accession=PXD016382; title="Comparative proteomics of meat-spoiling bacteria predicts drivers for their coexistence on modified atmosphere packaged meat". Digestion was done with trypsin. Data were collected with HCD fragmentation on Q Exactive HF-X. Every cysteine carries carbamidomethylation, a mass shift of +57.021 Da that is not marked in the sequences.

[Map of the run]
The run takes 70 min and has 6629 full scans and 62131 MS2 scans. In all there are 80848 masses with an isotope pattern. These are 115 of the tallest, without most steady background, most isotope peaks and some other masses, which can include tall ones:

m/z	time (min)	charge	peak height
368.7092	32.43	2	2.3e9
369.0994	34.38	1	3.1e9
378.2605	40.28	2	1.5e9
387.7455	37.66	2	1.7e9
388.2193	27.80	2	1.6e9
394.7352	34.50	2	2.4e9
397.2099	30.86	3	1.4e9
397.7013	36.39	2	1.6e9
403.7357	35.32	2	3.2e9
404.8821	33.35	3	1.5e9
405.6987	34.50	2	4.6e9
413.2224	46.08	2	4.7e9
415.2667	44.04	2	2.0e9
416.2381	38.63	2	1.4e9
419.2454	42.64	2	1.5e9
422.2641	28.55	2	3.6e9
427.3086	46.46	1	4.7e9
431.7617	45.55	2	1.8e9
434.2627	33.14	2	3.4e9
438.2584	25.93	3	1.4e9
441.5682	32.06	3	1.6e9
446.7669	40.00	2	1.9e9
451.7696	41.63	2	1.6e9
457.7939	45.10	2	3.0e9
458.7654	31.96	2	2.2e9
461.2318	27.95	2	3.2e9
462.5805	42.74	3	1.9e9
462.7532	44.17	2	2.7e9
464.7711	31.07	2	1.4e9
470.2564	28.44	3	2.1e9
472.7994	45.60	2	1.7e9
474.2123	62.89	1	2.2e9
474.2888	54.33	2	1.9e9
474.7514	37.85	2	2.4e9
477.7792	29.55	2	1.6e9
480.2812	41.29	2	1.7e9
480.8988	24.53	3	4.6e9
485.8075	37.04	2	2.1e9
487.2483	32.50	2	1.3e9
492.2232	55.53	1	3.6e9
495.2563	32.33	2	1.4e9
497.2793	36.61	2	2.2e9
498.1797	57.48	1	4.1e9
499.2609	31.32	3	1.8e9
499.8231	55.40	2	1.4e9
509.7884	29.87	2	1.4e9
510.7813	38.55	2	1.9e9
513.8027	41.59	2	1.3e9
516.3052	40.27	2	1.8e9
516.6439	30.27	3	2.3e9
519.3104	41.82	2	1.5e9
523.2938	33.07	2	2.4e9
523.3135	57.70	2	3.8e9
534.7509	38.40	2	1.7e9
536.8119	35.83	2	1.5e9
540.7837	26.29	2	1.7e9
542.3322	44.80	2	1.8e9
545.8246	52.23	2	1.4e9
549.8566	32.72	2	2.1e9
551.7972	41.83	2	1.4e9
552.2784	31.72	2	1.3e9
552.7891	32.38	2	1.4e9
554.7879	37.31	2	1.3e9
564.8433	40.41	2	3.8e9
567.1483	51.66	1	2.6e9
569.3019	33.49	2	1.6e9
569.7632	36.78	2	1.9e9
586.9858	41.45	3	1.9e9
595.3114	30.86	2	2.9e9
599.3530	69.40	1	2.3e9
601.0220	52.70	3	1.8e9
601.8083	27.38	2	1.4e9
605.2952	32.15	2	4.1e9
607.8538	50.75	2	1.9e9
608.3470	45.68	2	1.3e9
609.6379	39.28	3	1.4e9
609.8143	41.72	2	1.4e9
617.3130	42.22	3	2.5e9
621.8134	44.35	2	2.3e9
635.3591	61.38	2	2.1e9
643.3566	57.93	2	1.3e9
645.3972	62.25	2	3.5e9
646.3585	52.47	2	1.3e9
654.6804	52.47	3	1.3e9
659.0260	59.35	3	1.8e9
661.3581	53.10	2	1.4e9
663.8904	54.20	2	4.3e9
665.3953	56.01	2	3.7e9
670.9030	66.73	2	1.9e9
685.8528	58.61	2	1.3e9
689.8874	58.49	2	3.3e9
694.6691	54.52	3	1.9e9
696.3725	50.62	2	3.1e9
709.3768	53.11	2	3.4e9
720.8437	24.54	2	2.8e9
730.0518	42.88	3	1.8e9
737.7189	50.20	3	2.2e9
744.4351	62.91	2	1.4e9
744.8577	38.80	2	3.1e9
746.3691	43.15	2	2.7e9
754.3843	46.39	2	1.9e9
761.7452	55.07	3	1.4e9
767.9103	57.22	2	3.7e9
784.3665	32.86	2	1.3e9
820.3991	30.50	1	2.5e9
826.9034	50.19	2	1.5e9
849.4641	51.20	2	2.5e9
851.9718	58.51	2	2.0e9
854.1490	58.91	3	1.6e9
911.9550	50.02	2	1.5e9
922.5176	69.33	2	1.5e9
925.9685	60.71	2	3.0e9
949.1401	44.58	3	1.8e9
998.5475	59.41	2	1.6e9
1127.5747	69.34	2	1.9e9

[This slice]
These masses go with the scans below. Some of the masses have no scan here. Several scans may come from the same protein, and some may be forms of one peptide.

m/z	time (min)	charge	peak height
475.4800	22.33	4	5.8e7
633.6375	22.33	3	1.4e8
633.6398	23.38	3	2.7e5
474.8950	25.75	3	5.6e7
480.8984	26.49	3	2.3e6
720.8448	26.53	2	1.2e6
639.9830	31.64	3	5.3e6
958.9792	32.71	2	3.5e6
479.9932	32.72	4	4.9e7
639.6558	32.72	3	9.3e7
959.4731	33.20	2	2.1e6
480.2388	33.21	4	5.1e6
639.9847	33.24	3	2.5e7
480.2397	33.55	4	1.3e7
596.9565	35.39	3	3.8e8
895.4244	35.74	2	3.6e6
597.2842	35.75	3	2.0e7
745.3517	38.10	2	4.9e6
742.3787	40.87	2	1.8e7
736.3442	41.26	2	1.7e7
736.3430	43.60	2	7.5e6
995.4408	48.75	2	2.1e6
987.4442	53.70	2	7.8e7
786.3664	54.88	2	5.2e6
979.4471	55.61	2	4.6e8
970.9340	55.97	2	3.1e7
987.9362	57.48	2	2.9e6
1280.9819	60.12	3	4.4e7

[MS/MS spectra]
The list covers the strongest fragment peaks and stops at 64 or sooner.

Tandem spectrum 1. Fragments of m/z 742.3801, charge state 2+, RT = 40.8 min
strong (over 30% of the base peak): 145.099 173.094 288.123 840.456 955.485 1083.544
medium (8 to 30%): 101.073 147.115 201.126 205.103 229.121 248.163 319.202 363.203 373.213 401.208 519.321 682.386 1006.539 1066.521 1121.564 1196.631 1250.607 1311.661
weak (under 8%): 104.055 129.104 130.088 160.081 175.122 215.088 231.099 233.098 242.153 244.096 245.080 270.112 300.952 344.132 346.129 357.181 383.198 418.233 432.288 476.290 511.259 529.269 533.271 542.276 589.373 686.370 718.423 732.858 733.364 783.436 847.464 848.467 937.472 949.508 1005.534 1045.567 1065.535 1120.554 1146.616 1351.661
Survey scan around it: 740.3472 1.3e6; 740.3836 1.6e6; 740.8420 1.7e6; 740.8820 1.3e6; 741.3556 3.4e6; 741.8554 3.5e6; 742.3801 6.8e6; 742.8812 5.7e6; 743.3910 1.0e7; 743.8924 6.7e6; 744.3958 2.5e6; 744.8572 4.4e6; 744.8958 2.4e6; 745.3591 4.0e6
Annotation: y1 = 147.115, y2 = 248.163, y3 = 319.202, y4 = 432.288, y5 = 519.321, y6 = 682.386, y7 = 783.436, y8 = 840.456, y9 = 955.485, y10 = 1083.544, y10 2+ = 542.276, y11 = 1196.631, y12 = 1311.661, b2 = 173.094, b3 = 288.123, b4 = 401.208, b5 = 529.269, y1-H2O = 129.104, y1-NH3 = 130.088, y9-H2O = 937.472, y10-H2O = 1065.535, y10-NH3 = 1066.521, y10-H2O 2+ = 533.271, b3-H2O = 270.112, b4-H2O = 383.198, b5-H2O = 511.259, a2 = 145.099, a4 = 373.213, prec-H2O 2+ = 733.364, internal SL = 201.126, internal DL = 229.121, internal LQ = 242.153, internal QD = 244.096, internal DLQ = 357.181, immonium Q = 101.073
Likeliest peptide: TADLQDGTYSLATK
How sure: very high
Next best: none close

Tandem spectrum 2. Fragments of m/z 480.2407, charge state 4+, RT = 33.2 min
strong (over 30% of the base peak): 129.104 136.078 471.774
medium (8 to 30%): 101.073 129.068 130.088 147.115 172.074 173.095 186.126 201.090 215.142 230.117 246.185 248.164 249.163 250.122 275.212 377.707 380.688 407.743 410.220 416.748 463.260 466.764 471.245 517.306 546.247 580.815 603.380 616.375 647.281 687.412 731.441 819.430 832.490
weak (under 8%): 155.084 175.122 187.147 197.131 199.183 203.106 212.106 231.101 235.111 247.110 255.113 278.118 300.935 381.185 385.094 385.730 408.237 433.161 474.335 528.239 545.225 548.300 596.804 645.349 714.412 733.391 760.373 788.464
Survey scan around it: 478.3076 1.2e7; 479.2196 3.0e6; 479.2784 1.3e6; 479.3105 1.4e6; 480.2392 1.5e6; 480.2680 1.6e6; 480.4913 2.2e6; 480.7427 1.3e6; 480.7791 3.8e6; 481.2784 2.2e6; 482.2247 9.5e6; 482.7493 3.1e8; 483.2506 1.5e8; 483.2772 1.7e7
Annotation: y1 = 147.115, y2 = 275.212, y7 = 819.430, y7 2+ = 410.220, y8 2+ = 466.764, y9 2+ = 548.300, b2 = 215.142, b5 = 546.247, y1-H2O = 129.104, y1-NH3 = 130.088, y10-NH3 2+ = 596.804, b2-H2O = 197.131, b5-H2O = 528.239, a2 = 187.147, internal TESD = 433.161, immonium Y = 136.078
Likeliest peptide: ITESDYNYIN(deam)EKGDKK
How sure: high
Next best: none close

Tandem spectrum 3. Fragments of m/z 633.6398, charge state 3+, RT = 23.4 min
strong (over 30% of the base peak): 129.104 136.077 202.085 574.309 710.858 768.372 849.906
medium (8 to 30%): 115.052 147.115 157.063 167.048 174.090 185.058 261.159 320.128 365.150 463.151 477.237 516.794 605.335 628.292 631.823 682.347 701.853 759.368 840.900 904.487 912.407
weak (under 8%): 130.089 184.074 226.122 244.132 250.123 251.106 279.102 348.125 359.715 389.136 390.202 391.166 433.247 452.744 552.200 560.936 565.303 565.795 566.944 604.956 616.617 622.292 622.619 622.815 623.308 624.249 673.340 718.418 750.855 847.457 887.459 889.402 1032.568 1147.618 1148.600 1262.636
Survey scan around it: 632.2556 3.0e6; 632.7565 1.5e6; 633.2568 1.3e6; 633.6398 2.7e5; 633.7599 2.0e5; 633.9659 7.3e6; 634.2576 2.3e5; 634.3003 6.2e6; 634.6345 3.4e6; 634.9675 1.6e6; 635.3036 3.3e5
Annotation: y1 = 147.115, y2 = 261.159, y3 = 390.202, y4 = 477.237, y5 = 605.335, y6 = 718.418, y6 2+ = 359.715, y7 = 847.457, y8 = 904.487, y8 2+ = 452.744, y9 = 1032.568, y9 2+ = 516.794, y10 = 1147.618, y10 2+ = 574.309, b2 = 202.085, b3 = 365.150, y1-H2O = 129.104, y1-NH3 = 130.089, y2-NH3 = 244.132, y8-NH3 = 887.459, y10-H2O 2+ = 565.303, y10-NH3 2+ = 565.795, y11-NH3 2+ = 622.815, y12-NH3 2+ = 673.340, y13-NH3 2+ = 701.853, y14-NH3 2+ = 759.368, y15-NH3 2+ = 840.900, b2-H2O = 184.074, b2-NH3 = 185.058, b3-NH3 = 348.125, b4-NH3 = 463.151, a2 = 174.090, internal YD-CO = 251.106, internal YD = 279.102, immonium Y = 136.077
Likeliest peptide: SNYDGTNDKGEIKSENK
How sure: very high
Next best: none close

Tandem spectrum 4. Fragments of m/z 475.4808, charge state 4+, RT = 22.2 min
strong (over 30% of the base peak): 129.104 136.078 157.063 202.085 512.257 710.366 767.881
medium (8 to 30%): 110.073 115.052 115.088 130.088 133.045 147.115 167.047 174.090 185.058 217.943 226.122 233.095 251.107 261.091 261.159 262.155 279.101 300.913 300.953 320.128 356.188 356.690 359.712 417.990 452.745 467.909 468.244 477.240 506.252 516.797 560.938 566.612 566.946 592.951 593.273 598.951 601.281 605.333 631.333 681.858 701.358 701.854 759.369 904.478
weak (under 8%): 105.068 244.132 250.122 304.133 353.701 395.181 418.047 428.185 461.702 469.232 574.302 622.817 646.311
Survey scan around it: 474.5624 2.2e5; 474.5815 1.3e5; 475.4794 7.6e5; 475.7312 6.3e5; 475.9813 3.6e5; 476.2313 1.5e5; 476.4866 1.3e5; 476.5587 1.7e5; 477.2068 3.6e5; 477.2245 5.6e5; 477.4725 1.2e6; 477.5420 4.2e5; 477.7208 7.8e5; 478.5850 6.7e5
The same neutral mass as scan 3, in a different charge state. Shared peaks include scan 3's y1, y2, y4, y5, y6 2+, y8, y8 2+ and y9 2+.
Annotation: y1 = 147.115, y2 = 261.159, y4 = 477.240, y5 = 605.333, y6 2+ = 359.712, y8 = 904.478, y8 2+ = 452.745, y9 2+ = 516.797, y11 2+ = 631.333, y12 2+ = 681.858, y13 2+ = 710.366, y14 2+ = 767.881, y14 3+ = 512.257, y15 3+ = 566.612, b2 = 202.085, y1-H2O = 129.104, y1-NH3 = 130.088, y2-NH3 = 244.132, y11-NH3 2+ = 622.817, y13-H2O 2+ = 701.358, y13-NH3 2+ = 701.854, y14-NH3 2+ = 759.369, b2-NH3 = 185.058, a2 = 174.090, internal YD-CO = 251.107, internal YD = 279.101, immonium Y = 136.078, y15 3+ isotope = 566.946
Likeliest peptide: SNYDGTNDKGEIKSENK
How sure: very high
Next best: none close

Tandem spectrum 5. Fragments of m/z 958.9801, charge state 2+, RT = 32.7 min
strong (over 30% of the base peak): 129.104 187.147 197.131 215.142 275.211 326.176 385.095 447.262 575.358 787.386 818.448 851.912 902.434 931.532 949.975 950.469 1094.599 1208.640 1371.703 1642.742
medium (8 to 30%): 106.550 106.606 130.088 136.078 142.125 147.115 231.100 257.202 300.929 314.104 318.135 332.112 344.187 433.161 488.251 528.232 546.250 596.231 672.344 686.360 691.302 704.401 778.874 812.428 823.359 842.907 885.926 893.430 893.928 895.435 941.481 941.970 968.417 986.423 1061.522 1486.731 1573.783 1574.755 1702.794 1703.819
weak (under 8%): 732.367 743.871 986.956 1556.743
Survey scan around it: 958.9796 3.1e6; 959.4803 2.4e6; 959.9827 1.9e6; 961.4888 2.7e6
Against scan 2, this peptide measures about 0.99 Da lighter. Shared peaks include that scan's b2, b5, y1 and y2. Moved by the same mass: scan 2's y7 to 818.448.
Annotation: y1 = 147.115, y2 = 275.211, y4 = 447.262, y5 = 575.358, y6 = 704.401, y7 = 818.448, y8 = 931.532, y9 = 1094.599, y10 = 1208.640, y11 = 1371.703, y11 2+ = 686.360, y12 = 1486.731, y12 2+ = 743.871, y13 = 1573.783, y13 2+ = 787.386, y14 2+ = 851.912, y15 2+ = 902.434, b2 = 215.142, b3 = 344.187, b5 = 546.250, b7 = 823.359, b8 = 986.423, b14 = 1642.742, b15 2+ = 885.926, y1-H2O = 129.104, y1-NH3 = 130.088, y2-H2O = 257.202, y13-NH3 = 1556.743, y13-NH3 2+ = 778.874, y14-H2O 2+ = 842.907, y15-H2O 2+ = 893.430, y15-NH3 2+ = 893.928, b2-H2O = 197.131, b3-H2O = 326.176, b5-H2O = 528.232, b6-H2O = 691.302, b8-H2O = 968.417, a2 = 187.147, prec-H2O 2+ = 949.975, prec-NH3 2+ = 950.469, internal TE = 231.100, internal ESD-H2O = 314.104, internal TES = 318.135, internal ESD = 332.112, internal TESD = 433.161, immonium Y = 136.078
Likeliest peptide: ITESDYNYINEKGDKK
How sure: very high
Next best: none close

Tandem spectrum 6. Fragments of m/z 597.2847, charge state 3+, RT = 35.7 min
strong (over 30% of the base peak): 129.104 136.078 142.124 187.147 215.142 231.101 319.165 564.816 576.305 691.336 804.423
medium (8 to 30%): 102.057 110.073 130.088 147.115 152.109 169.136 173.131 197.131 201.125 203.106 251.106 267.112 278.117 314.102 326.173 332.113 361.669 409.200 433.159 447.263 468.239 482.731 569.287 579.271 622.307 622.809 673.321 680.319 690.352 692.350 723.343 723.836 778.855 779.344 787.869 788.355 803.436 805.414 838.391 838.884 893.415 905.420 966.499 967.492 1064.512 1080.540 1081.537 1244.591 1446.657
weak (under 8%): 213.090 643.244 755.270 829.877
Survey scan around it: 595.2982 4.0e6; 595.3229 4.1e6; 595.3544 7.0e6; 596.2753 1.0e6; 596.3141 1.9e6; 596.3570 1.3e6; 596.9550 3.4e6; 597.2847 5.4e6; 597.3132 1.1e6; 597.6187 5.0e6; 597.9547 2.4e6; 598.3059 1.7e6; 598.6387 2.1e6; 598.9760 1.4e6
Against scan 2, the neutral mass is about 128.10 Da lighter. Shared peaks include scan 2's b2 and y1. Moved by the same mass: scan 2's y7 to 691.336 (y6 here).
Annotation: y1 = 147.115, y3 = 319.165, y4 = 447.263, y5 = 576.305, y6 = 691.336, y7 = 804.423, y8 = 967.492, y9 = 1081.537, y10 = 1244.591, y10 2+ = 622.809, y11 2+ = 680.319, y12 = 1446.657, y12 2+ = 723.836, y13 2+ = 788.355, y14 2+ = 838.884, b2 = 215.142, y1-H2O = 129.104, y1-NH3 = 130.088, y6-H2O = 673.321, y9-NH3 = 1064.512, y13-H2O 2+ = 779.344, y14-H2O 2+ = 829.877, b2-H2O = 197.131, b3-H2O = 326.173, a2 = 187.147, internal TE-CO = 203.106, internal TE-H2O = 213.090, internal TE = 231.101, internal YN = 278.117, internal ESD-H2O = 314.102, internal ESD = 332.113, immonium E = 102.057, immonium Y = 136.078
Likeliest peptide: ITESDYNYIN(deam)EKGDK
How sure: high
Next best: ITESDYN(deam)YINEKGDK (very low)

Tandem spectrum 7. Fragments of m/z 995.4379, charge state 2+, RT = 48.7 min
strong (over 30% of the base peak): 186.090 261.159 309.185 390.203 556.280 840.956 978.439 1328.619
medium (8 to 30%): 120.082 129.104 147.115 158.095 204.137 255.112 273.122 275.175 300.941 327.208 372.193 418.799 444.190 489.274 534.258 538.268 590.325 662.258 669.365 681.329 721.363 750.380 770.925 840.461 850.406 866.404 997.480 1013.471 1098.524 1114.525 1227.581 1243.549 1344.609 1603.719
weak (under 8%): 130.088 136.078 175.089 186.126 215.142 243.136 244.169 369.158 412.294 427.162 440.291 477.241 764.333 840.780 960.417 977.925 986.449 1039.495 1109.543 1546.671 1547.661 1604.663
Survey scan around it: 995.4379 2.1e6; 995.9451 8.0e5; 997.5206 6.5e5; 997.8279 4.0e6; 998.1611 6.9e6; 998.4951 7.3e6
Annotation: y1 = 147.115, y2 = 204.137, y3 = 261.159, y4 = 390.203, y5 = 489.274, y6 = 590.325, y8 = 866.404, y9 = 1013.471, y10 = 1114.525, y12 = 1344.609, y14 = 1603.719, b2 = 186.090, b3 = 273.122, b5 = 444.190, y1-H2O = 129.104, y1-NH3 = 130.088, y2-H2O = 186.126, y4-H2O = 372.193, b3-H2O = 255.112, b4-H2O = 369.158, b5-NH3 = 427.162, a2 = 158.095, immonium F = 120.082
Likeliest peptide: NASNGW(ox)TETFEM(ox)TVEGGK
How sure: high
Next best: none close

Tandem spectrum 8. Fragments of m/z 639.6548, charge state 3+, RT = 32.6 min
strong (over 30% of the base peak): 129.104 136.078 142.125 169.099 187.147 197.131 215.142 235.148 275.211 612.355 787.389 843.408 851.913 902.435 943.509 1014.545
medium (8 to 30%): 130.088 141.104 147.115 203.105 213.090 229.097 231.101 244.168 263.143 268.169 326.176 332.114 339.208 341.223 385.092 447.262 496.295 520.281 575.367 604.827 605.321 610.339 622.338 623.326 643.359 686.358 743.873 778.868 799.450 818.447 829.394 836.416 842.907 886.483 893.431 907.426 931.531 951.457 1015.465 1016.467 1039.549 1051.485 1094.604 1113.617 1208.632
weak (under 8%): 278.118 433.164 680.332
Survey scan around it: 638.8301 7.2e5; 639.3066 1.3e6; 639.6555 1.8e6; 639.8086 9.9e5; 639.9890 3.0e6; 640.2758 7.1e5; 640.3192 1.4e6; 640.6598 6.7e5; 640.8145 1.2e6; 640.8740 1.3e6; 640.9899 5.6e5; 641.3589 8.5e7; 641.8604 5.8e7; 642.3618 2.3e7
The same neutral mass as scan 5, in a different charge state and at about the same time. Recurring here: that scan's y7, y8, y9, y11 2+, y12 2+, y13 2+, y14 2+ and y15 2+.
Annotation: y1 = 147.115, y2 = 275.211, y4 = 447.262, y7 = 818.447, y8 = 931.531, y9 = 1094.604, y10 2+ = 604.827, y11 2+ = 686.358, y12 2+ = 743.873, y13 2+ = 787.389, y14 2+ = 851.913, y15 2+ = 902.435, b2 = 215.142, y1-H2O = 129.104, y1-NH3 = 130.088, y14-H2O 2+ = 842.907, y15-H2O 2+ = 893.431, b2-H2O = 197.131, b3-H2O = 326.176, a2 = 187.147, internal TE-CO = 203.105, internal TE-H2O = 213.090, internal TE = 231.101, internal YN = 278.118, internal ESD = 332.114, internal TESD = 433.164, immonium Y = 136.078, y14-H2O 2+ isotope = 843.408
Likeliest peptide: ITESDYNYINEKGDKK
How sure: very high
Next best: none close

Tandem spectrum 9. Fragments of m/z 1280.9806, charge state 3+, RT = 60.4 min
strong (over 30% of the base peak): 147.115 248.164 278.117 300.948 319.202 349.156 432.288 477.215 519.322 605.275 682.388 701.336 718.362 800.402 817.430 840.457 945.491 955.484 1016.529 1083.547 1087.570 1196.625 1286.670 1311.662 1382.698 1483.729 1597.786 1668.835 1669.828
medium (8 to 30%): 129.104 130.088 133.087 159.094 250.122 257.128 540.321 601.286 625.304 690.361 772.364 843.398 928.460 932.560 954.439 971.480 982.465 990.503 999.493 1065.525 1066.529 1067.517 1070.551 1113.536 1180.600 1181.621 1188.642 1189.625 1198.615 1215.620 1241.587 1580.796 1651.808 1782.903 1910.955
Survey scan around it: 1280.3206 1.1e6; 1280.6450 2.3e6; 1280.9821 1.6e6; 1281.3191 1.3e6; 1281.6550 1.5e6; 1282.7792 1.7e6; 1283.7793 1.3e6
Annotation: y1 = 147.115, y2 = 248.164, y3 = 319.202, y4 = 432.288, y5 = 519.322, y6 = 682.388, y8 = 840.457, y9 = 955.484, y10 = 1083.547, y11 = 1196.625, y12 = 1311.662, y13 = 1382.698, y15 = 1597.786, y16 = 1668.835, y18 = 1910.955, b2 = 278.117, b3 = 349.156, b4 = 477.215, b5 = 605.275, b6 = 718.362, b7 = 817.430, b8 = 945.491, b9 = 1016.529, b10 = 1087.570, b11 = 1215.620, b12 = 1286.670, y1-H2O = 129.104, y1-NH3 = 130.088, y10-H2O = 1065.525, y10-NH3 = 1066.529, y16-NH3 = 1651.808, b6-NH3 = 701.336, b7-NH3 = 800.402, b8-NH3 = 928.460, b9-NH3 = 999.493, b10-NH3 = 1070.551, a2 = 250.122, internal QQ = 257.128, y16 isotope = 1669.828
Likeliest peptide: NYAQQLVQAAQAGNQETIEIANTADLQDGTYSLATK picked at isotope +2
How sure: moderate
Next best: NYAQQLVQAAQAGN(deam)QETIEIANTADLQDGTYSLATK picked at isotope +1 (very low)

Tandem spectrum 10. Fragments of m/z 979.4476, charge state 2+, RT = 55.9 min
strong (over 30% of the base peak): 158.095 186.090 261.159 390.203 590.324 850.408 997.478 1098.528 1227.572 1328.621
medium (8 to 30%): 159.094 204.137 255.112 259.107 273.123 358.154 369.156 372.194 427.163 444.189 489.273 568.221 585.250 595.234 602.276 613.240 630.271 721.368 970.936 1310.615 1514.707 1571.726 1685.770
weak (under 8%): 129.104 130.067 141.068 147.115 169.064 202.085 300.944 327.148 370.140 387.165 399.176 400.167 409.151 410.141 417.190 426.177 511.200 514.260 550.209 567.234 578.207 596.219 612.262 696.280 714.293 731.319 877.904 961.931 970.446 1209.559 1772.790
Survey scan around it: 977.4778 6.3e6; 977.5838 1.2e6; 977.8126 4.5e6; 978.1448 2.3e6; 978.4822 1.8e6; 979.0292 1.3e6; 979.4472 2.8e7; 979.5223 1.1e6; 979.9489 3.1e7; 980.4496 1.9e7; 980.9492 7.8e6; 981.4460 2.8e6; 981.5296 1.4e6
Compared with scan 7, the neutral mass is about 31.98 Da lighter. Recurring here: scan 7's b3, b5, y1, y2, y3, y4, y5 and y6. Moved by the same mass: scan 7's y14 to 1571.726.
Annotation: y1 = 147.115, y2 = 204.137, y3 = 261.159, y4 = 390.203, y5 = 489.273, y6 = 590.324, y7 = 721.368, y8 = 850.408, y9 = 997.478, y10 = 1098.528, y11 = 1227.572, y12 = 1328.621, y13 = 1514.707, y14 = 1571.726, y15 = 1685.770, y16 = 1772.790, b2 = 186.090, b3 = 273.123, b4 = 387.165, b5 = 444.189, b6 = 630.271, b7 = 731.319, y1-H2O = 129.104, y4-H2O = 372.194, y11-H2O = 1209.559, y12-H2O = 1310.615, y16-H2O 2+ = 877.904, b2-NH3 = 169.064, b3-H2O = 255.112, b4-H2O = 369.156, b4-NH3 = 370.140, b5-H2O = 426.177, b5-NH3 = 427.163, b6-H2O = 612.262, b6-NH3 = 613.240, b7-NH3 = 714.293, a2 = 158.095, a6 = 602.276, prec-H2O 2+ = 970.446, prec-NH3 2+ = 970.936, internal SN = 202.085, internal SNG = 259.107, internal NGW = 358.154, immonium W = 159.094
Likeliest peptide: NASNGWTETFEMTVEGGK
How sure: very high
Next best: none close

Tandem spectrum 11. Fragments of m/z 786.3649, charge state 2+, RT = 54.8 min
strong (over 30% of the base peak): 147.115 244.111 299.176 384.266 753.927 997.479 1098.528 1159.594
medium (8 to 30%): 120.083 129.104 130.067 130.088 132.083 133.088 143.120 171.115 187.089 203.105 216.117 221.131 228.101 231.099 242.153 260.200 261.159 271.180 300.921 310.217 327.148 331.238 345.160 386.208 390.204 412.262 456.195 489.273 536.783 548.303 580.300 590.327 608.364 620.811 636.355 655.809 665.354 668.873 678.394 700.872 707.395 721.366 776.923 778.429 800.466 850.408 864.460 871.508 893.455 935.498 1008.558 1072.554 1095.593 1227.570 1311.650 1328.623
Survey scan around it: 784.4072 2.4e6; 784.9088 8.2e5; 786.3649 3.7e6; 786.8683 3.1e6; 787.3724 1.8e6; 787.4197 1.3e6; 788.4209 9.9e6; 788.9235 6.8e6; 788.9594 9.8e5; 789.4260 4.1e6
Against scan 10, the neutral mass is about 386.17 Da lighter. The peaks in common include that scan's y5, y6, y7, y8, y9, y10, y11 and y12. Shifted by that mass: that scan's b6 to 244.111 (b2 here), b7 to 345.160 (b3 here).
Annotation: y1 = 147.115, y3 = 261.159, y4 = 390.204, y5 = 489.273, y6 = 590.327, y7 = 721.366, y8 = 850.408, y9 = 997.479, y10 = 1098.528, y11 = 1227.570, y12 = 1328.623, b2 = 244.111, b3 = 345.160, y1-H2O = 129.104, y1-NH3 = 130.088, y12-H2O 2+ = 655.809, b3-H2O = 327.148, b4-H2O = 456.195, a2 = 216.117, immonium F = 120.083
Likeliest peptide: GWTETFEMTVEGGK
How sure: very high
Next best: none close

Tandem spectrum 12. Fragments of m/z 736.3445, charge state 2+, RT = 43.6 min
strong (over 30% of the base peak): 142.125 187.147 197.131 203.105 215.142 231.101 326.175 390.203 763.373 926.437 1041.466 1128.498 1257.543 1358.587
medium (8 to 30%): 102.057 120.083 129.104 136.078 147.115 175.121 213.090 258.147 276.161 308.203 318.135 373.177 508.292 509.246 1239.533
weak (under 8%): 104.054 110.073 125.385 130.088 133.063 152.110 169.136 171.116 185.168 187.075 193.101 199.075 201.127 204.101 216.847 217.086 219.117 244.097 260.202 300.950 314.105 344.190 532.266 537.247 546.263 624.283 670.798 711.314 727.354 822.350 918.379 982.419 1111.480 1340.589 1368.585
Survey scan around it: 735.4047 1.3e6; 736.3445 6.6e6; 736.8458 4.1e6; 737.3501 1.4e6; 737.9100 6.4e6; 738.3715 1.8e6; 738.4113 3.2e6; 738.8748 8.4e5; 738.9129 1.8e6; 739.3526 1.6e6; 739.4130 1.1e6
Against scan 5, this peptide measures about 445.27 Da lighter. Recurring here: that scan's b2, b3 and y1. Moved by the same mass: scan 5's y10 to 763.373 (y6 here), y11 to 926.437 (y7 here), y12 to 1041.466 (y8 here), y13 to 1128.498 (y9 here).
Annotation: y1 = 147.115, y2 = 276.161, y3 = 390.203, y6 = 763.373, y7 = 926.437, y8 = 1041.466, y9 = 1128.498, y10 = 1257.543, y11 = 1358.587, b2 = 215.142, b3 = 344.190, y1-H2O = 129.104, y1-NH3 = 130.088, y2-H2O = 258.147, y3-NH3 = 373.177, y9-NH3 = 1111.480, y10-H2O = 1239.533, y11-H2O = 1340.589, y11-H2O 2+ = 670.798, b2-H2O = 197.131, b3-H2O = 326.175, a2 = 187.147, internal ES-H2O = 199.075, internal TE-CO = 203.105, internal TE-H2O = 213.090, internal ES = 217.086, internal TE = 231.101, internal NE = 244.097, internal TES = 318.135, immonium E = 102.057, immonium Y = 136.078
Likeliest peptide: ITESDYN(-nh3)YINEK
How sure: moderate
Next best: none close

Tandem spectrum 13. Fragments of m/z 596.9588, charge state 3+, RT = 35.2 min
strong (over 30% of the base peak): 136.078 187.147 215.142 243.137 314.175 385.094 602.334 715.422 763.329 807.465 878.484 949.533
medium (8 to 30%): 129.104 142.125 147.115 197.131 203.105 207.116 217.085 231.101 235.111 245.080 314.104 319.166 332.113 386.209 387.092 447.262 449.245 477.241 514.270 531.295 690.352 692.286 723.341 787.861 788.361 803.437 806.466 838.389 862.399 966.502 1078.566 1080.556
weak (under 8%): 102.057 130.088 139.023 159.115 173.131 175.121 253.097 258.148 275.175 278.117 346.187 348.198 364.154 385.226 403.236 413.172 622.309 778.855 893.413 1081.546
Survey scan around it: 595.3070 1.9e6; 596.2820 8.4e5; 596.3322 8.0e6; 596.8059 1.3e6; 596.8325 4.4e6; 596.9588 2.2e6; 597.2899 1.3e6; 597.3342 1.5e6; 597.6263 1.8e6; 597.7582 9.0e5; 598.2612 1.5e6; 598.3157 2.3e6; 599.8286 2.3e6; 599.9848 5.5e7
Against scan 6, the neutral mass is about 0.98 Da lighter. Shared peaks include scan 6's b2, y1, y3 and y4. Shifted by that mass, divided by the ion's charge: scan 6's y6 to 690.352, y7 to 803.437, y8 to 966.502, y9 to 1080.556, y10 2+ to 622.309.
Annotation: y1 = 147.115, y3 = 319.166, y4 = 447.262, y6 = 690.352, y7 = 803.437, y8 = 966.502, y9 = 1080.556, y10 2+ = 622.309, y12 2+ = 723.341, y13 2+ = 787.861, y14 2+ = 838.389, b2 = 215.142, y1-H2O = 129.104, y1-NH3 = 130.088, y13-H2O 2+ = 778.855, b2-H2O = 197.131, a2 = 187.147, internal ESD-H2O = 314.104, internal ESD = 332.113, immonium E = 102.057, immonium Y = 136.078, y13 2+ isotope = 788.361
Likeliest peptide: ITESDYNYINEKGDK
How sure: very high
Next best: none close
Likely also present: IEAYLAQQQK/2 at m/z 596.33, with b2 = 243.137, y2 = 275.175, b3 = 314.175, y3 = 403.236, b4 = 477.241, y4 = 531.295, y5 = 602.334, y6 = 715.422, y7 = 878.484, y9 = 1078.566

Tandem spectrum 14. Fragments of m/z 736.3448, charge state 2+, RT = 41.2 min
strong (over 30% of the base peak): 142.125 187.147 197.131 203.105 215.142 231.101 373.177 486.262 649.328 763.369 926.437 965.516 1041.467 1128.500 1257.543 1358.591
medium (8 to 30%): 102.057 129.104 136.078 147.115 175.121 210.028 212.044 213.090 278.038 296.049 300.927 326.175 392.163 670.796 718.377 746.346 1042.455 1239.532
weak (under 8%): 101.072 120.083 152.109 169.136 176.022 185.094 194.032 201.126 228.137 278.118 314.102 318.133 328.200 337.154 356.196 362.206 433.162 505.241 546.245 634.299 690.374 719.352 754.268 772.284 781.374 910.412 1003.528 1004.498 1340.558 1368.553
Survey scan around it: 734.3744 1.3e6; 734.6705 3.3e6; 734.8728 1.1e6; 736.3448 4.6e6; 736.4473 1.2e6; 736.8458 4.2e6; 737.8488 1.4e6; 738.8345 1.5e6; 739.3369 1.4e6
Compared with scan 13, the neutral mass is about 317.18 Da lighter. Recurring here: scan 13's b2 and y1. Moved by the same mass: scan 13's y6 to 373.177 (y3 here), y7 to 486.262 (y4 here), y8 to 649.328 (y5 here), y9 to 763.369 (y6 here).
Annotation: y1 = 147.115, y3 = 373.177, y4 = 486.262, y5 = 649.328, y6 = 763.369, y7 = 926.437, y8 = 1041.467, y9 = 1128.500, y10 = 1257.543, y11 = 1358.591, b2 = 215.142, b5 = 546.245, y1-H2O = 129.104, y6-NH3 = 746.346, y10-H2O = 1239.532, y11-H2O 2+ = 670.796, b2-H2O = 197.131, b3-H2O = 326.175, a2 = 187.147, internal TE-CO = 203.105, internal TE-H2O = 213.090, internal TE = 231.101, internal YN = 278.118, internal TES = 318.133, internal TESD = 433.162, immonium E = 102.057, immonium Y = 136.078
Likeliest peptide: ITESDYNYIN(-nh3)EK
How sure: moderate
Next best: none close

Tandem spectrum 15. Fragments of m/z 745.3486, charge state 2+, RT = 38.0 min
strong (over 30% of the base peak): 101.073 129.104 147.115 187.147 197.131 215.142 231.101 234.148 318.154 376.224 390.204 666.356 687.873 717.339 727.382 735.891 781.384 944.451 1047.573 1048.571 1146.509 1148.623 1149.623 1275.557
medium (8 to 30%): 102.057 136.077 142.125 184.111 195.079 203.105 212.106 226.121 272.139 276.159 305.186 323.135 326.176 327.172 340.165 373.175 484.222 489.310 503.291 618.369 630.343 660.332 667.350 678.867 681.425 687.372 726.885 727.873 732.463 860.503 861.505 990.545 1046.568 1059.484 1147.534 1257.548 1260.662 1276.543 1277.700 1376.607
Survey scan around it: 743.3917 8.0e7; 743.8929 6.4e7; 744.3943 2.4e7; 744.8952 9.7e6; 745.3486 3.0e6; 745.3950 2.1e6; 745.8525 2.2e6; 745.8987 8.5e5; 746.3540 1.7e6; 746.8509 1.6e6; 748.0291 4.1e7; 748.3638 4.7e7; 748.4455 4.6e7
Relative to scan 6, this peptide measures about 300.15 Da lighter. The peaks in common include scan 6's b2 and y1. Shifted by that mass: scan 6's y5 to 276.159 (y2 here), y9 to 781.384 (y6 here), y10 to 944.451 (y7 here), y12 to 1146.509 (y9 here).
Annotation: y1 = 147.115, y2 = 276.159, y3 = 390.204, y4 = 503.291, y5 = 666.356, y6 = 781.384, y7 = 944.451, y8 = 1059.484, y9 = 1146.509, y10 = 1275.557, y11 = 1376.607, b2 = 215.142, y1-H2O = 129.104, y3-NH3 = 373.175, y10-H2O = 1257.548, b2-H2O = 197.131, b3-H2O = 326.176, a2 = 187.147, immonium E = 102.057, immonium Y = 136.077
Likeliest peptide: ITESDYN(deam)YINEK
How sure: very high
Next best: none close

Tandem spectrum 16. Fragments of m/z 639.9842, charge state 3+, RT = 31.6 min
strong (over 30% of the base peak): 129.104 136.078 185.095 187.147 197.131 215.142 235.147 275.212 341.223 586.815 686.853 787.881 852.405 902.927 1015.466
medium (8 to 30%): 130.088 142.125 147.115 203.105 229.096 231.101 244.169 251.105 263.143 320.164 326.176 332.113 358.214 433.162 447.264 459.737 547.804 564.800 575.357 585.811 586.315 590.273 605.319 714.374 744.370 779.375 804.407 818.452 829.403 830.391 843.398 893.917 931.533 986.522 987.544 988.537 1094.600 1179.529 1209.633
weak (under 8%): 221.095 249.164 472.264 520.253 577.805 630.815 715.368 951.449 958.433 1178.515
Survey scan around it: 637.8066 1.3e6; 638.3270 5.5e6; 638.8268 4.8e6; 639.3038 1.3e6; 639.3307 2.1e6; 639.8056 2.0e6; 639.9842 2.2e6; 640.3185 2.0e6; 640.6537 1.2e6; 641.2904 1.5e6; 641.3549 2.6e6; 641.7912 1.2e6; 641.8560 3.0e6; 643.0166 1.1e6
Same neutral mass as scan 2, at another charge, but 2 min earlier. A modification may sit on another residue here, which would move the fragments between the two sites. Recurring here: that scan's b2, y1 and y2.
Annotation: y1 = 147.115, y2 = 275.212, y4 = 447.264, y5 = 575.357, y7 = 818.452, y8 = 931.533, y9 = 1094.600, y9 2+ = 547.804, y10 = 1209.633, y10 2+ = 605.319, y11 2+ = 686.853, y12 2+ = 744.370, y13 2+ = 787.881, y14 2+ = 852.405, y15 2+ = 902.927, b2 = 215.142, y1-H2O = 129.104, y1-NH3 = 130.088, y13-NH3 2+ = 779.375, y14-H2O 2+ = 843.398, y15-H2O 2+ = 893.917, b2-H2O = 197.131, b3-H2O = 326.176, a2 = 187.147, internal TE-CO = 203.105, internal TE = 231.101, internal ESD = 332.113, internal TESD = 433.162, immonium Y = 136.078
Likeliest peptide: ITESDYN(deam)YINEKGDKK
How sure: very high
Next best: none close

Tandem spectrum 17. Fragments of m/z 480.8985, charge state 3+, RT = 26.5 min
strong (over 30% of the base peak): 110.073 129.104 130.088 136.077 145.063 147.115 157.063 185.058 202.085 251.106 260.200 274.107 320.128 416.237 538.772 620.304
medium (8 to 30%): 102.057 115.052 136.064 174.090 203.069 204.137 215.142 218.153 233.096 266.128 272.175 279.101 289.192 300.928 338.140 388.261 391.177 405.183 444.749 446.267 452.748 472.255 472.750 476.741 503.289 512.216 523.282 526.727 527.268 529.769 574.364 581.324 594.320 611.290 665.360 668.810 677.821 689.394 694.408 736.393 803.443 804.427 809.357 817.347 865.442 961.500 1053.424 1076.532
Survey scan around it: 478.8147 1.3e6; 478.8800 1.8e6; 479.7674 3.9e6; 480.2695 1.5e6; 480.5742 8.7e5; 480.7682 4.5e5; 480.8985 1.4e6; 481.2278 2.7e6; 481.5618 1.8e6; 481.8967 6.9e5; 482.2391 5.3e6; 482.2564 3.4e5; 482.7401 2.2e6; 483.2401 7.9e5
Against scan 4, the neutral mass is about 458.22 Da lighter. Recurring here: scan 4's b2 and y1. Shifted by that mass, divided by the ion's charge: that scan's y8 to 446.267 (y4 here), y12 2+ to 452.748 (y8 2+ here), y14 2+ to 538.772 (y10 2+ here).
Annotation: y1 = 147.115, y2 = 260.200, y4 = 446.267, y5 = 574.364, y6 = 689.394, y7 = 803.443, y8 2+ = 452.748, y9 = 961.500, y10 = 1076.532, y10 2+ = 538.772, y11 2+ = 620.304, b2 = 202.085, b10 2+ = 526.727, y1-H2O = 129.104, y1-NH3 = 130.088, y9-H2O 2+ = 472.255, y10-H2O 2+ = 529.769, y12-NH3 2+ = 668.810, b2-NH3 = 185.058, a2 = 174.090, internal YD-CO = 251.106, internal YD = 279.101, immonium E = 102.057, immonium Y = 136.077
Likeliest peptide: SNYDGTNDKGEIK
How sure: very high
Next best: none close
Likely also present: SGEITSEAAANHPR/3 at m/z 480.57, with b2 = 145.063, y2 = 272.175, b3 = 274.107, y4 = 523.282, y5 = 594.320, y6 = 665.360, y7 = 736.393, y8 = 865.442

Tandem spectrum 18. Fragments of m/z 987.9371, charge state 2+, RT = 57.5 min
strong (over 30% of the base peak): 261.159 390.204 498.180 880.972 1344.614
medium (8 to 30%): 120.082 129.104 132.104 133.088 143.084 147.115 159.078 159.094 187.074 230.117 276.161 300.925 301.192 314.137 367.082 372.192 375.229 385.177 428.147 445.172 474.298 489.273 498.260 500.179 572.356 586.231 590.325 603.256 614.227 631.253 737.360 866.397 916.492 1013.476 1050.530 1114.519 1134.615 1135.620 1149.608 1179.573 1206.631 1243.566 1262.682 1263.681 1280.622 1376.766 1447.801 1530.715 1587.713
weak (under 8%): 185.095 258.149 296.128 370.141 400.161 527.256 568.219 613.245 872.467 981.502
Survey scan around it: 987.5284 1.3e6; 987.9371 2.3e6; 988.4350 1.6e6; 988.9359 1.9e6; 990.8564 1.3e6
Compared with scan 7, this peptide measures about 15.00 Da lighter. Recurring here: that scan's y3, y4, y5, y6, y8, y9, y10 and y12.
Annotation: y1 = 147.115, y3 = 261.159, y4 = 390.204, y5 = 489.273, y6 = 590.325, y7 = 737.360, y8 = 866.397, y9 = 1013.476, y10 = 1114.519, y11 = 1243.566, y12 = 1344.614, y13 = 1530.715, y14 = 1587.713, b2 = 187.074, b5 = 445.172, b6 = 631.253, y1-H2O = 129.104, y4-H2O = 372.192, y10-CH4SO = 1050.530, y11-CH4SO = 1179.573, y12-CH4SO = 1280.622, b4-H2O = 370.141, b5-NH3 = 428.147, b6-H2O = 613.245, b6-NH3 = 614.227, a2 = 159.078, a6 = 603.256, immonium F = 120.082, immonium W = 159.094
Likeliest peptide: N(deam)ASNGWTETFEM(ox)TVEGGK
How sure: high
Next best: NASN(deam)GWTETFEM(ox)TVEGGK (very low)

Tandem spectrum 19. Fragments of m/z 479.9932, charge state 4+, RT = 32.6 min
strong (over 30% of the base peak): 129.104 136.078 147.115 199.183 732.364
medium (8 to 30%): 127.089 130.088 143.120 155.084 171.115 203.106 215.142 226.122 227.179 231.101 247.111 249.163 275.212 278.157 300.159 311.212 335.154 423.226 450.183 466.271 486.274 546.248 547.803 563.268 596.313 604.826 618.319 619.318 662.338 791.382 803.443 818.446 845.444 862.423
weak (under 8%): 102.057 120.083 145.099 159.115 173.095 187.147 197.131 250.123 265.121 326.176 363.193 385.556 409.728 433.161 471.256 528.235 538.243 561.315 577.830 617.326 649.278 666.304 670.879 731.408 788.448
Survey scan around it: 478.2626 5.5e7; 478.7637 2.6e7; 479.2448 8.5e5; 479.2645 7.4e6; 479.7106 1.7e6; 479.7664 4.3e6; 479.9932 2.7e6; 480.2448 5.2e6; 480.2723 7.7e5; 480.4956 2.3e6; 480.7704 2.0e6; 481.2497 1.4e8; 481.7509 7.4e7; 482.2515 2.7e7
Same neutral mass as scan 8, in a different charge state and at about the same time. Recurring here: that scan's b2, y1, y2, y7 and y10 2+.
Annotation: y1 = 147.115, y2 = 275.212, y7 = 818.446, y7 2+ = 409.728, y8 2+ = 466.271, y9 2+ = 547.803, y10 2+ = 604.826, b2 = 215.142, b5 = 546.248, y1-H2O = 129.104, y1-NH3 = 130.088, y10-NH3 2+ = 596.313, b2-H2O = 197.131, b3-H2O = 326.176, b5-H2O = 528.235, a2 = 187.147, internal TESD = 433.161, immonium E = 102.057, immonium Y = 136.078
Likeliest peptide: ITESDYNYINEKGDKK
How sure: very high
Next best: none close

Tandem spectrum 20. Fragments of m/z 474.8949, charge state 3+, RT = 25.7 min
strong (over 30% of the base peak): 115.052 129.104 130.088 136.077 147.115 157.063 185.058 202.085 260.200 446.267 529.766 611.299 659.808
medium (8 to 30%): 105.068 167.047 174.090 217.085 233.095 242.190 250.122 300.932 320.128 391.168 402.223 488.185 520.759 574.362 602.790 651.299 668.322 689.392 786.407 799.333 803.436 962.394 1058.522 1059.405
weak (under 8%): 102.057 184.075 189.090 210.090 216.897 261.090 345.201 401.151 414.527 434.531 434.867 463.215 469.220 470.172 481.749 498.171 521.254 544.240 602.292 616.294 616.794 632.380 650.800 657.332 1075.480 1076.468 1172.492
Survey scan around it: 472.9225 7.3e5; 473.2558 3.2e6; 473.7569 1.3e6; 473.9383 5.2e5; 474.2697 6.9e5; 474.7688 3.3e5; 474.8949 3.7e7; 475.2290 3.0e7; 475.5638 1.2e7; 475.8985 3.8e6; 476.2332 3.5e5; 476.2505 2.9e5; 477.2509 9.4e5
Annotation: y1 = 147.115, y2 = 260.200, y4 = 446.267, y5 = 574.362, y6 = 689.392, y6 2+ = 345.201, y7 = 803.436, y7 2+ = 402.223, y10 = 1058.522, y10 2+ = 529.766, y11 2+ = 611.299, y12 2+ = 668.322, b2 = 202.085, y1-H2O = 129.104, y1-NH3 = 130.088, y2-H2O = 242.190, y7-NH3 = 786.407, y10-H2O 2+ = 520.759, y10-NH3 2+ = 521.254, y11-H2O 2+ = 602.292, y11-NH3 2+ = 602.790, y12-NH3 2+ = 659.808, b2-H2O = 184.075, b2-NH3 = 185.058, a2 = 174.090, prec-NH3 3+ = 469.220, internal YD(-h2o)-CO = 233.095, internal YD(-h2o) = 261.090, immonium E = 102.057, immonium Y = 136.077
Likeliest peptide: SNYD(-h2o)GTNDKGEIK
How sure: low
Next best: SNYDGT(-h2o)NDKGEIK (low)

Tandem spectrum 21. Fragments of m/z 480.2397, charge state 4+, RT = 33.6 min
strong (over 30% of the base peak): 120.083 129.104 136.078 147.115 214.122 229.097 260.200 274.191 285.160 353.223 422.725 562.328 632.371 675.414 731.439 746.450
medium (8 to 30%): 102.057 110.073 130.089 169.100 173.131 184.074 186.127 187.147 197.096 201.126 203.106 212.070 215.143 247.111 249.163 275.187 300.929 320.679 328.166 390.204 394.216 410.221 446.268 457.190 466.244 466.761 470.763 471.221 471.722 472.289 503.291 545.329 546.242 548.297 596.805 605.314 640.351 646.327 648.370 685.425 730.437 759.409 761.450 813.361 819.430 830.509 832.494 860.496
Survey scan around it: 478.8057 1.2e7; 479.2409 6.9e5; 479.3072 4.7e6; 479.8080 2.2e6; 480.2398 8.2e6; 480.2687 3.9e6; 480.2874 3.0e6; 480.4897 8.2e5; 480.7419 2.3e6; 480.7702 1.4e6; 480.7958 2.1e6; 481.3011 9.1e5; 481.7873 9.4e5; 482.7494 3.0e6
Same neutral mass as scan 16, at another charge, but 2 min later. A modification may sit on another residue here, which would move the fragments between the two sites. The peaks in common include scan 16's b2, y1 and y10 2+.
Annotation: y1 = 147.115, y7 = 819.430, y7 2+ = 410.221, y8 2+ = 466.761, y9 2+ = 548.297, y10 2+ = 605.314, b2 = 215.143, b5 = 546.242, y1-H2O = 129.104, y1-NH3 = 130.089, y10-NH3 2+ = 596.805, b14-H2O 2+ = 813.361, a2 = 187.147, immonium E = 102.057, immonium Y = 136.078
Likeliest peptide: ITESDYNYIN(deam)EKGDKK
How sure: moderate
Next best: none close

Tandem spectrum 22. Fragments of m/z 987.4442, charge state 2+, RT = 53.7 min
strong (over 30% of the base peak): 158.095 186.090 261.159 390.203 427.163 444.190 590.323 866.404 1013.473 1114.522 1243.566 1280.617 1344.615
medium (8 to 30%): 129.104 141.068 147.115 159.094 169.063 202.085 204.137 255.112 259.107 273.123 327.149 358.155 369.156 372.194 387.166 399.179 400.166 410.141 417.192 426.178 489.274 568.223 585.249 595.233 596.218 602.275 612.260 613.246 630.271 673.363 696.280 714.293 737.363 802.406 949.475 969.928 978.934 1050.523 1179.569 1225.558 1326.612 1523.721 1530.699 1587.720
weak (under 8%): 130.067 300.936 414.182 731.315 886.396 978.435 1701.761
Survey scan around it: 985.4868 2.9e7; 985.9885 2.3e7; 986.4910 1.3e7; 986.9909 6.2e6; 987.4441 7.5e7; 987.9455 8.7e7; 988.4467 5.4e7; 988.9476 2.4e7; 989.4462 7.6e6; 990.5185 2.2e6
Against scan 7, the neutral mass is about 15.99 Da lighter. The peaks in common include that scan's y3, y4, y5, y6, y8, y9, y10 and y12. Moved by the same mass: that scan's y14 to 1587.720.
Annotation: y1 = 147.115, y2 = 204.137, y3 = 261.159, y4 = 390.203, y5 = 489.274, y6 = 590.323, y7 = 737.363, y8 = 866.404, y9 = 1013.473, y10 = 1114.522, y11 = 1243.566, y12 = 1344.615, y13 = 1530.699, y14 = 1587.720, y15 = 1701.761, b2 = 186.090, b3 = 273.123, b4 = 387.166, b5 = 444.190, b6 = 630.271, b7 = 731.315, y1-H2O = 129.104, y4-H2O = 372.194, y7-CH4SO = 673.363, y8-CH4SO = 802.406, y9-CH4SO = 949.475, y10-CH4SO = 1050.523, y11-CH4SO = 1179.569, y11-H2O = 1225.558, y12-CH4SO = 1280.617, y12-H2O = 1326.612, y14-CH4SO = 1523.721, y16-NH3 2+ = 886.396, b2-NH3 = 169.063, b3-H2O = 255.112, b4-H2O = 369.156, b5-H2O = 426.178, b5-NH3 = 427.163, b6-H2O = 612.260, b6-NH3 = 613.246, b7-NH3 = 714.293, a2 = 158.095, a6 = 602.275, prec-H2O 2+ = 978.435, prec-NH3 2+ = 978.934, internal SN = 202.085, internal SNG = 259.107, internal NGW = 358.155, immonium W = 159.094
Likeliest peptide: NASNGWTETFEM(ox)TVEGGK
How sure: very high
Next best: none close

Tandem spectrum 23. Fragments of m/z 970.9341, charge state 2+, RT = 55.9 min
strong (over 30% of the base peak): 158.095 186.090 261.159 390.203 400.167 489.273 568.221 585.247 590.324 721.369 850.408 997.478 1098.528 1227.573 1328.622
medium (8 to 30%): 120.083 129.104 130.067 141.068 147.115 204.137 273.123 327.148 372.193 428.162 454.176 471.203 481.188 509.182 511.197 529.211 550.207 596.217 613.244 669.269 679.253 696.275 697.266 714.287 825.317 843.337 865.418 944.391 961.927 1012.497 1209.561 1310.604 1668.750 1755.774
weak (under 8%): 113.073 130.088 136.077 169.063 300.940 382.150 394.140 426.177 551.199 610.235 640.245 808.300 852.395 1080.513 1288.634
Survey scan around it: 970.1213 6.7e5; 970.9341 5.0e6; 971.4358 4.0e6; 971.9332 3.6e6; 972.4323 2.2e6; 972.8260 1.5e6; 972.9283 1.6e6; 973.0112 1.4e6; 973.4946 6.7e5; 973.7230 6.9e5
Relative to scan 10, the neutral mass is about 17.03 Da lighter. The peaks in common include that scan's y5, y6, y7, y8, y9, y10, y11 and y12. Moved by the same mass: that scan's b6 to 613.244, b7 to 714.287, y15 to 1668.750, y16 to 1755.774.
Annotation: y1 = 147.115, y2 = 204.137, y3 = 261.159, y4 = 390.203, y5 = 489.273, y6 = 590.324, y7 = 721.369, y8 = 850.408, y9 = 997.478, y10 = 1098.528, y11 = 1227.573, y12 = 1328.622, y15 = 1668.750, y16 = 1755.774, b2 = 186.090, b3 = 273.123, b6 = 613.244, b7 = 714.287, b8 = 843.337, b9 = 944.391, y1-H2O = 129.104, y1-NH3 = 130.088, y4-H2O = 372.193, y10-H2O = 1080.513, y11-H2O = 1209.561, y12-H2O = 1310.604, b2-NH3 = 169.063, b6-NH3 = 596.217, b7-NH3 = 697.266, a2 = 158.095, a6 = 585.247, prec-H2O 2+ = 961.927, internal SN(-nh3)GW = 428.162, immonium F = 120.083
Likeliest peptide: NASN(-nh3)GWTETFEMTVEGGK
How sure: moderate
Next best: none close

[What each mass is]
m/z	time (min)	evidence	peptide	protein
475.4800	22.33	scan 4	SNYDGTNDKGEIKSENK	pplA
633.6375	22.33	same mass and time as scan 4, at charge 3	SNYDGTNDKGEIKSENK	pplA
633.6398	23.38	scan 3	SNYDGTNDKGEIKSENK	pplA
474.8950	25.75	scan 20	SNYD(-h2o)GTNDKGEIK (site uncertain)	pplA
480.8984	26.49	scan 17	SNYDGTNDKGEIK	pplA
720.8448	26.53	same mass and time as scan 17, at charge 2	SNYDGTNDKGEIK	pplA
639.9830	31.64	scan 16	ITESDYN(deam)YINEKGDKK	pplA
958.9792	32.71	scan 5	ITESDYNYINEKGDKK	pplA
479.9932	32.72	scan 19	ITESDYNYINEKGDKK	pplA
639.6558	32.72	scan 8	ITESDYNYINEKGDKK	pplA
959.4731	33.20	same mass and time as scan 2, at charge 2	ITESDYNYIN(deam)EKGDKK	pplA
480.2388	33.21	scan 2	ITESDYNYIN(deam)EKGDKK	pplA
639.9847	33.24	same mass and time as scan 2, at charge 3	ITESDYNYIN(deam)EKGDKK	pplA
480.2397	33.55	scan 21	ITESDYNYIN(deam)EKGDKK (uncertain)	pplA, if the peptide is right
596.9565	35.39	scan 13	ITESDYNYINEKGDK	pplA
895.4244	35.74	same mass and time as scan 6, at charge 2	ITESDYNYIN(deam)EKGDK (site uncertain)	pplA
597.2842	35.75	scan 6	ITESDYNYIN(deam)EKGDK (site uncertain)	pplA
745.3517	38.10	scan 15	ITESDYN(deam)YINEK	pplA
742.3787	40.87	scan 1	TADLQDGTYSLATK	pplA
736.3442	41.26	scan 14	ITESDYNYIN(-nh3)EK (uncertain)	pplA, if the peptide is right
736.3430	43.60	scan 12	ITESDYN(-nh3)YINEK (uncertain)	pplA, if the peptide is right
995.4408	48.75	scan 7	NASNGW(ox)TETFEM(ox)TVEGGK	pplA
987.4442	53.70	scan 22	NASNGWTETFEM(ox)TVEGGK	pplA
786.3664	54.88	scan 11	GWTETFEMTVEGGK	pplA
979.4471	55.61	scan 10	NASNGWTETFEMTVEGGK	pplA
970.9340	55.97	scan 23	NASN(-nh3)GWTETFEMTVEGGK (uncertain)	pplA, if the peptide is right
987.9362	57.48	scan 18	N(deam)ASNGWTETFEM(ox)TVEGGK (site uncertain)	pplA
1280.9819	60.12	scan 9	NYAQQLVQAAQAGNQETIEIANTADLQDGTYSLATK picked at isotope +2 (uncertain)	pplA

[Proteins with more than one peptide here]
- Scans 1, 2, 3, 4, 5, 6, 7, 8, 9, 10, 11, 13, 15, 16, 17, 18, 19, 20 and 22: 9 peptides of Extracellular electron transfer flavoprotein PplA (pplA, A0AAW9K6Z1). These scans cover residues 94-109, 162-215 and 219-235 of its 312 residues. Scans 12, 14, 21 and 23 may belong here too.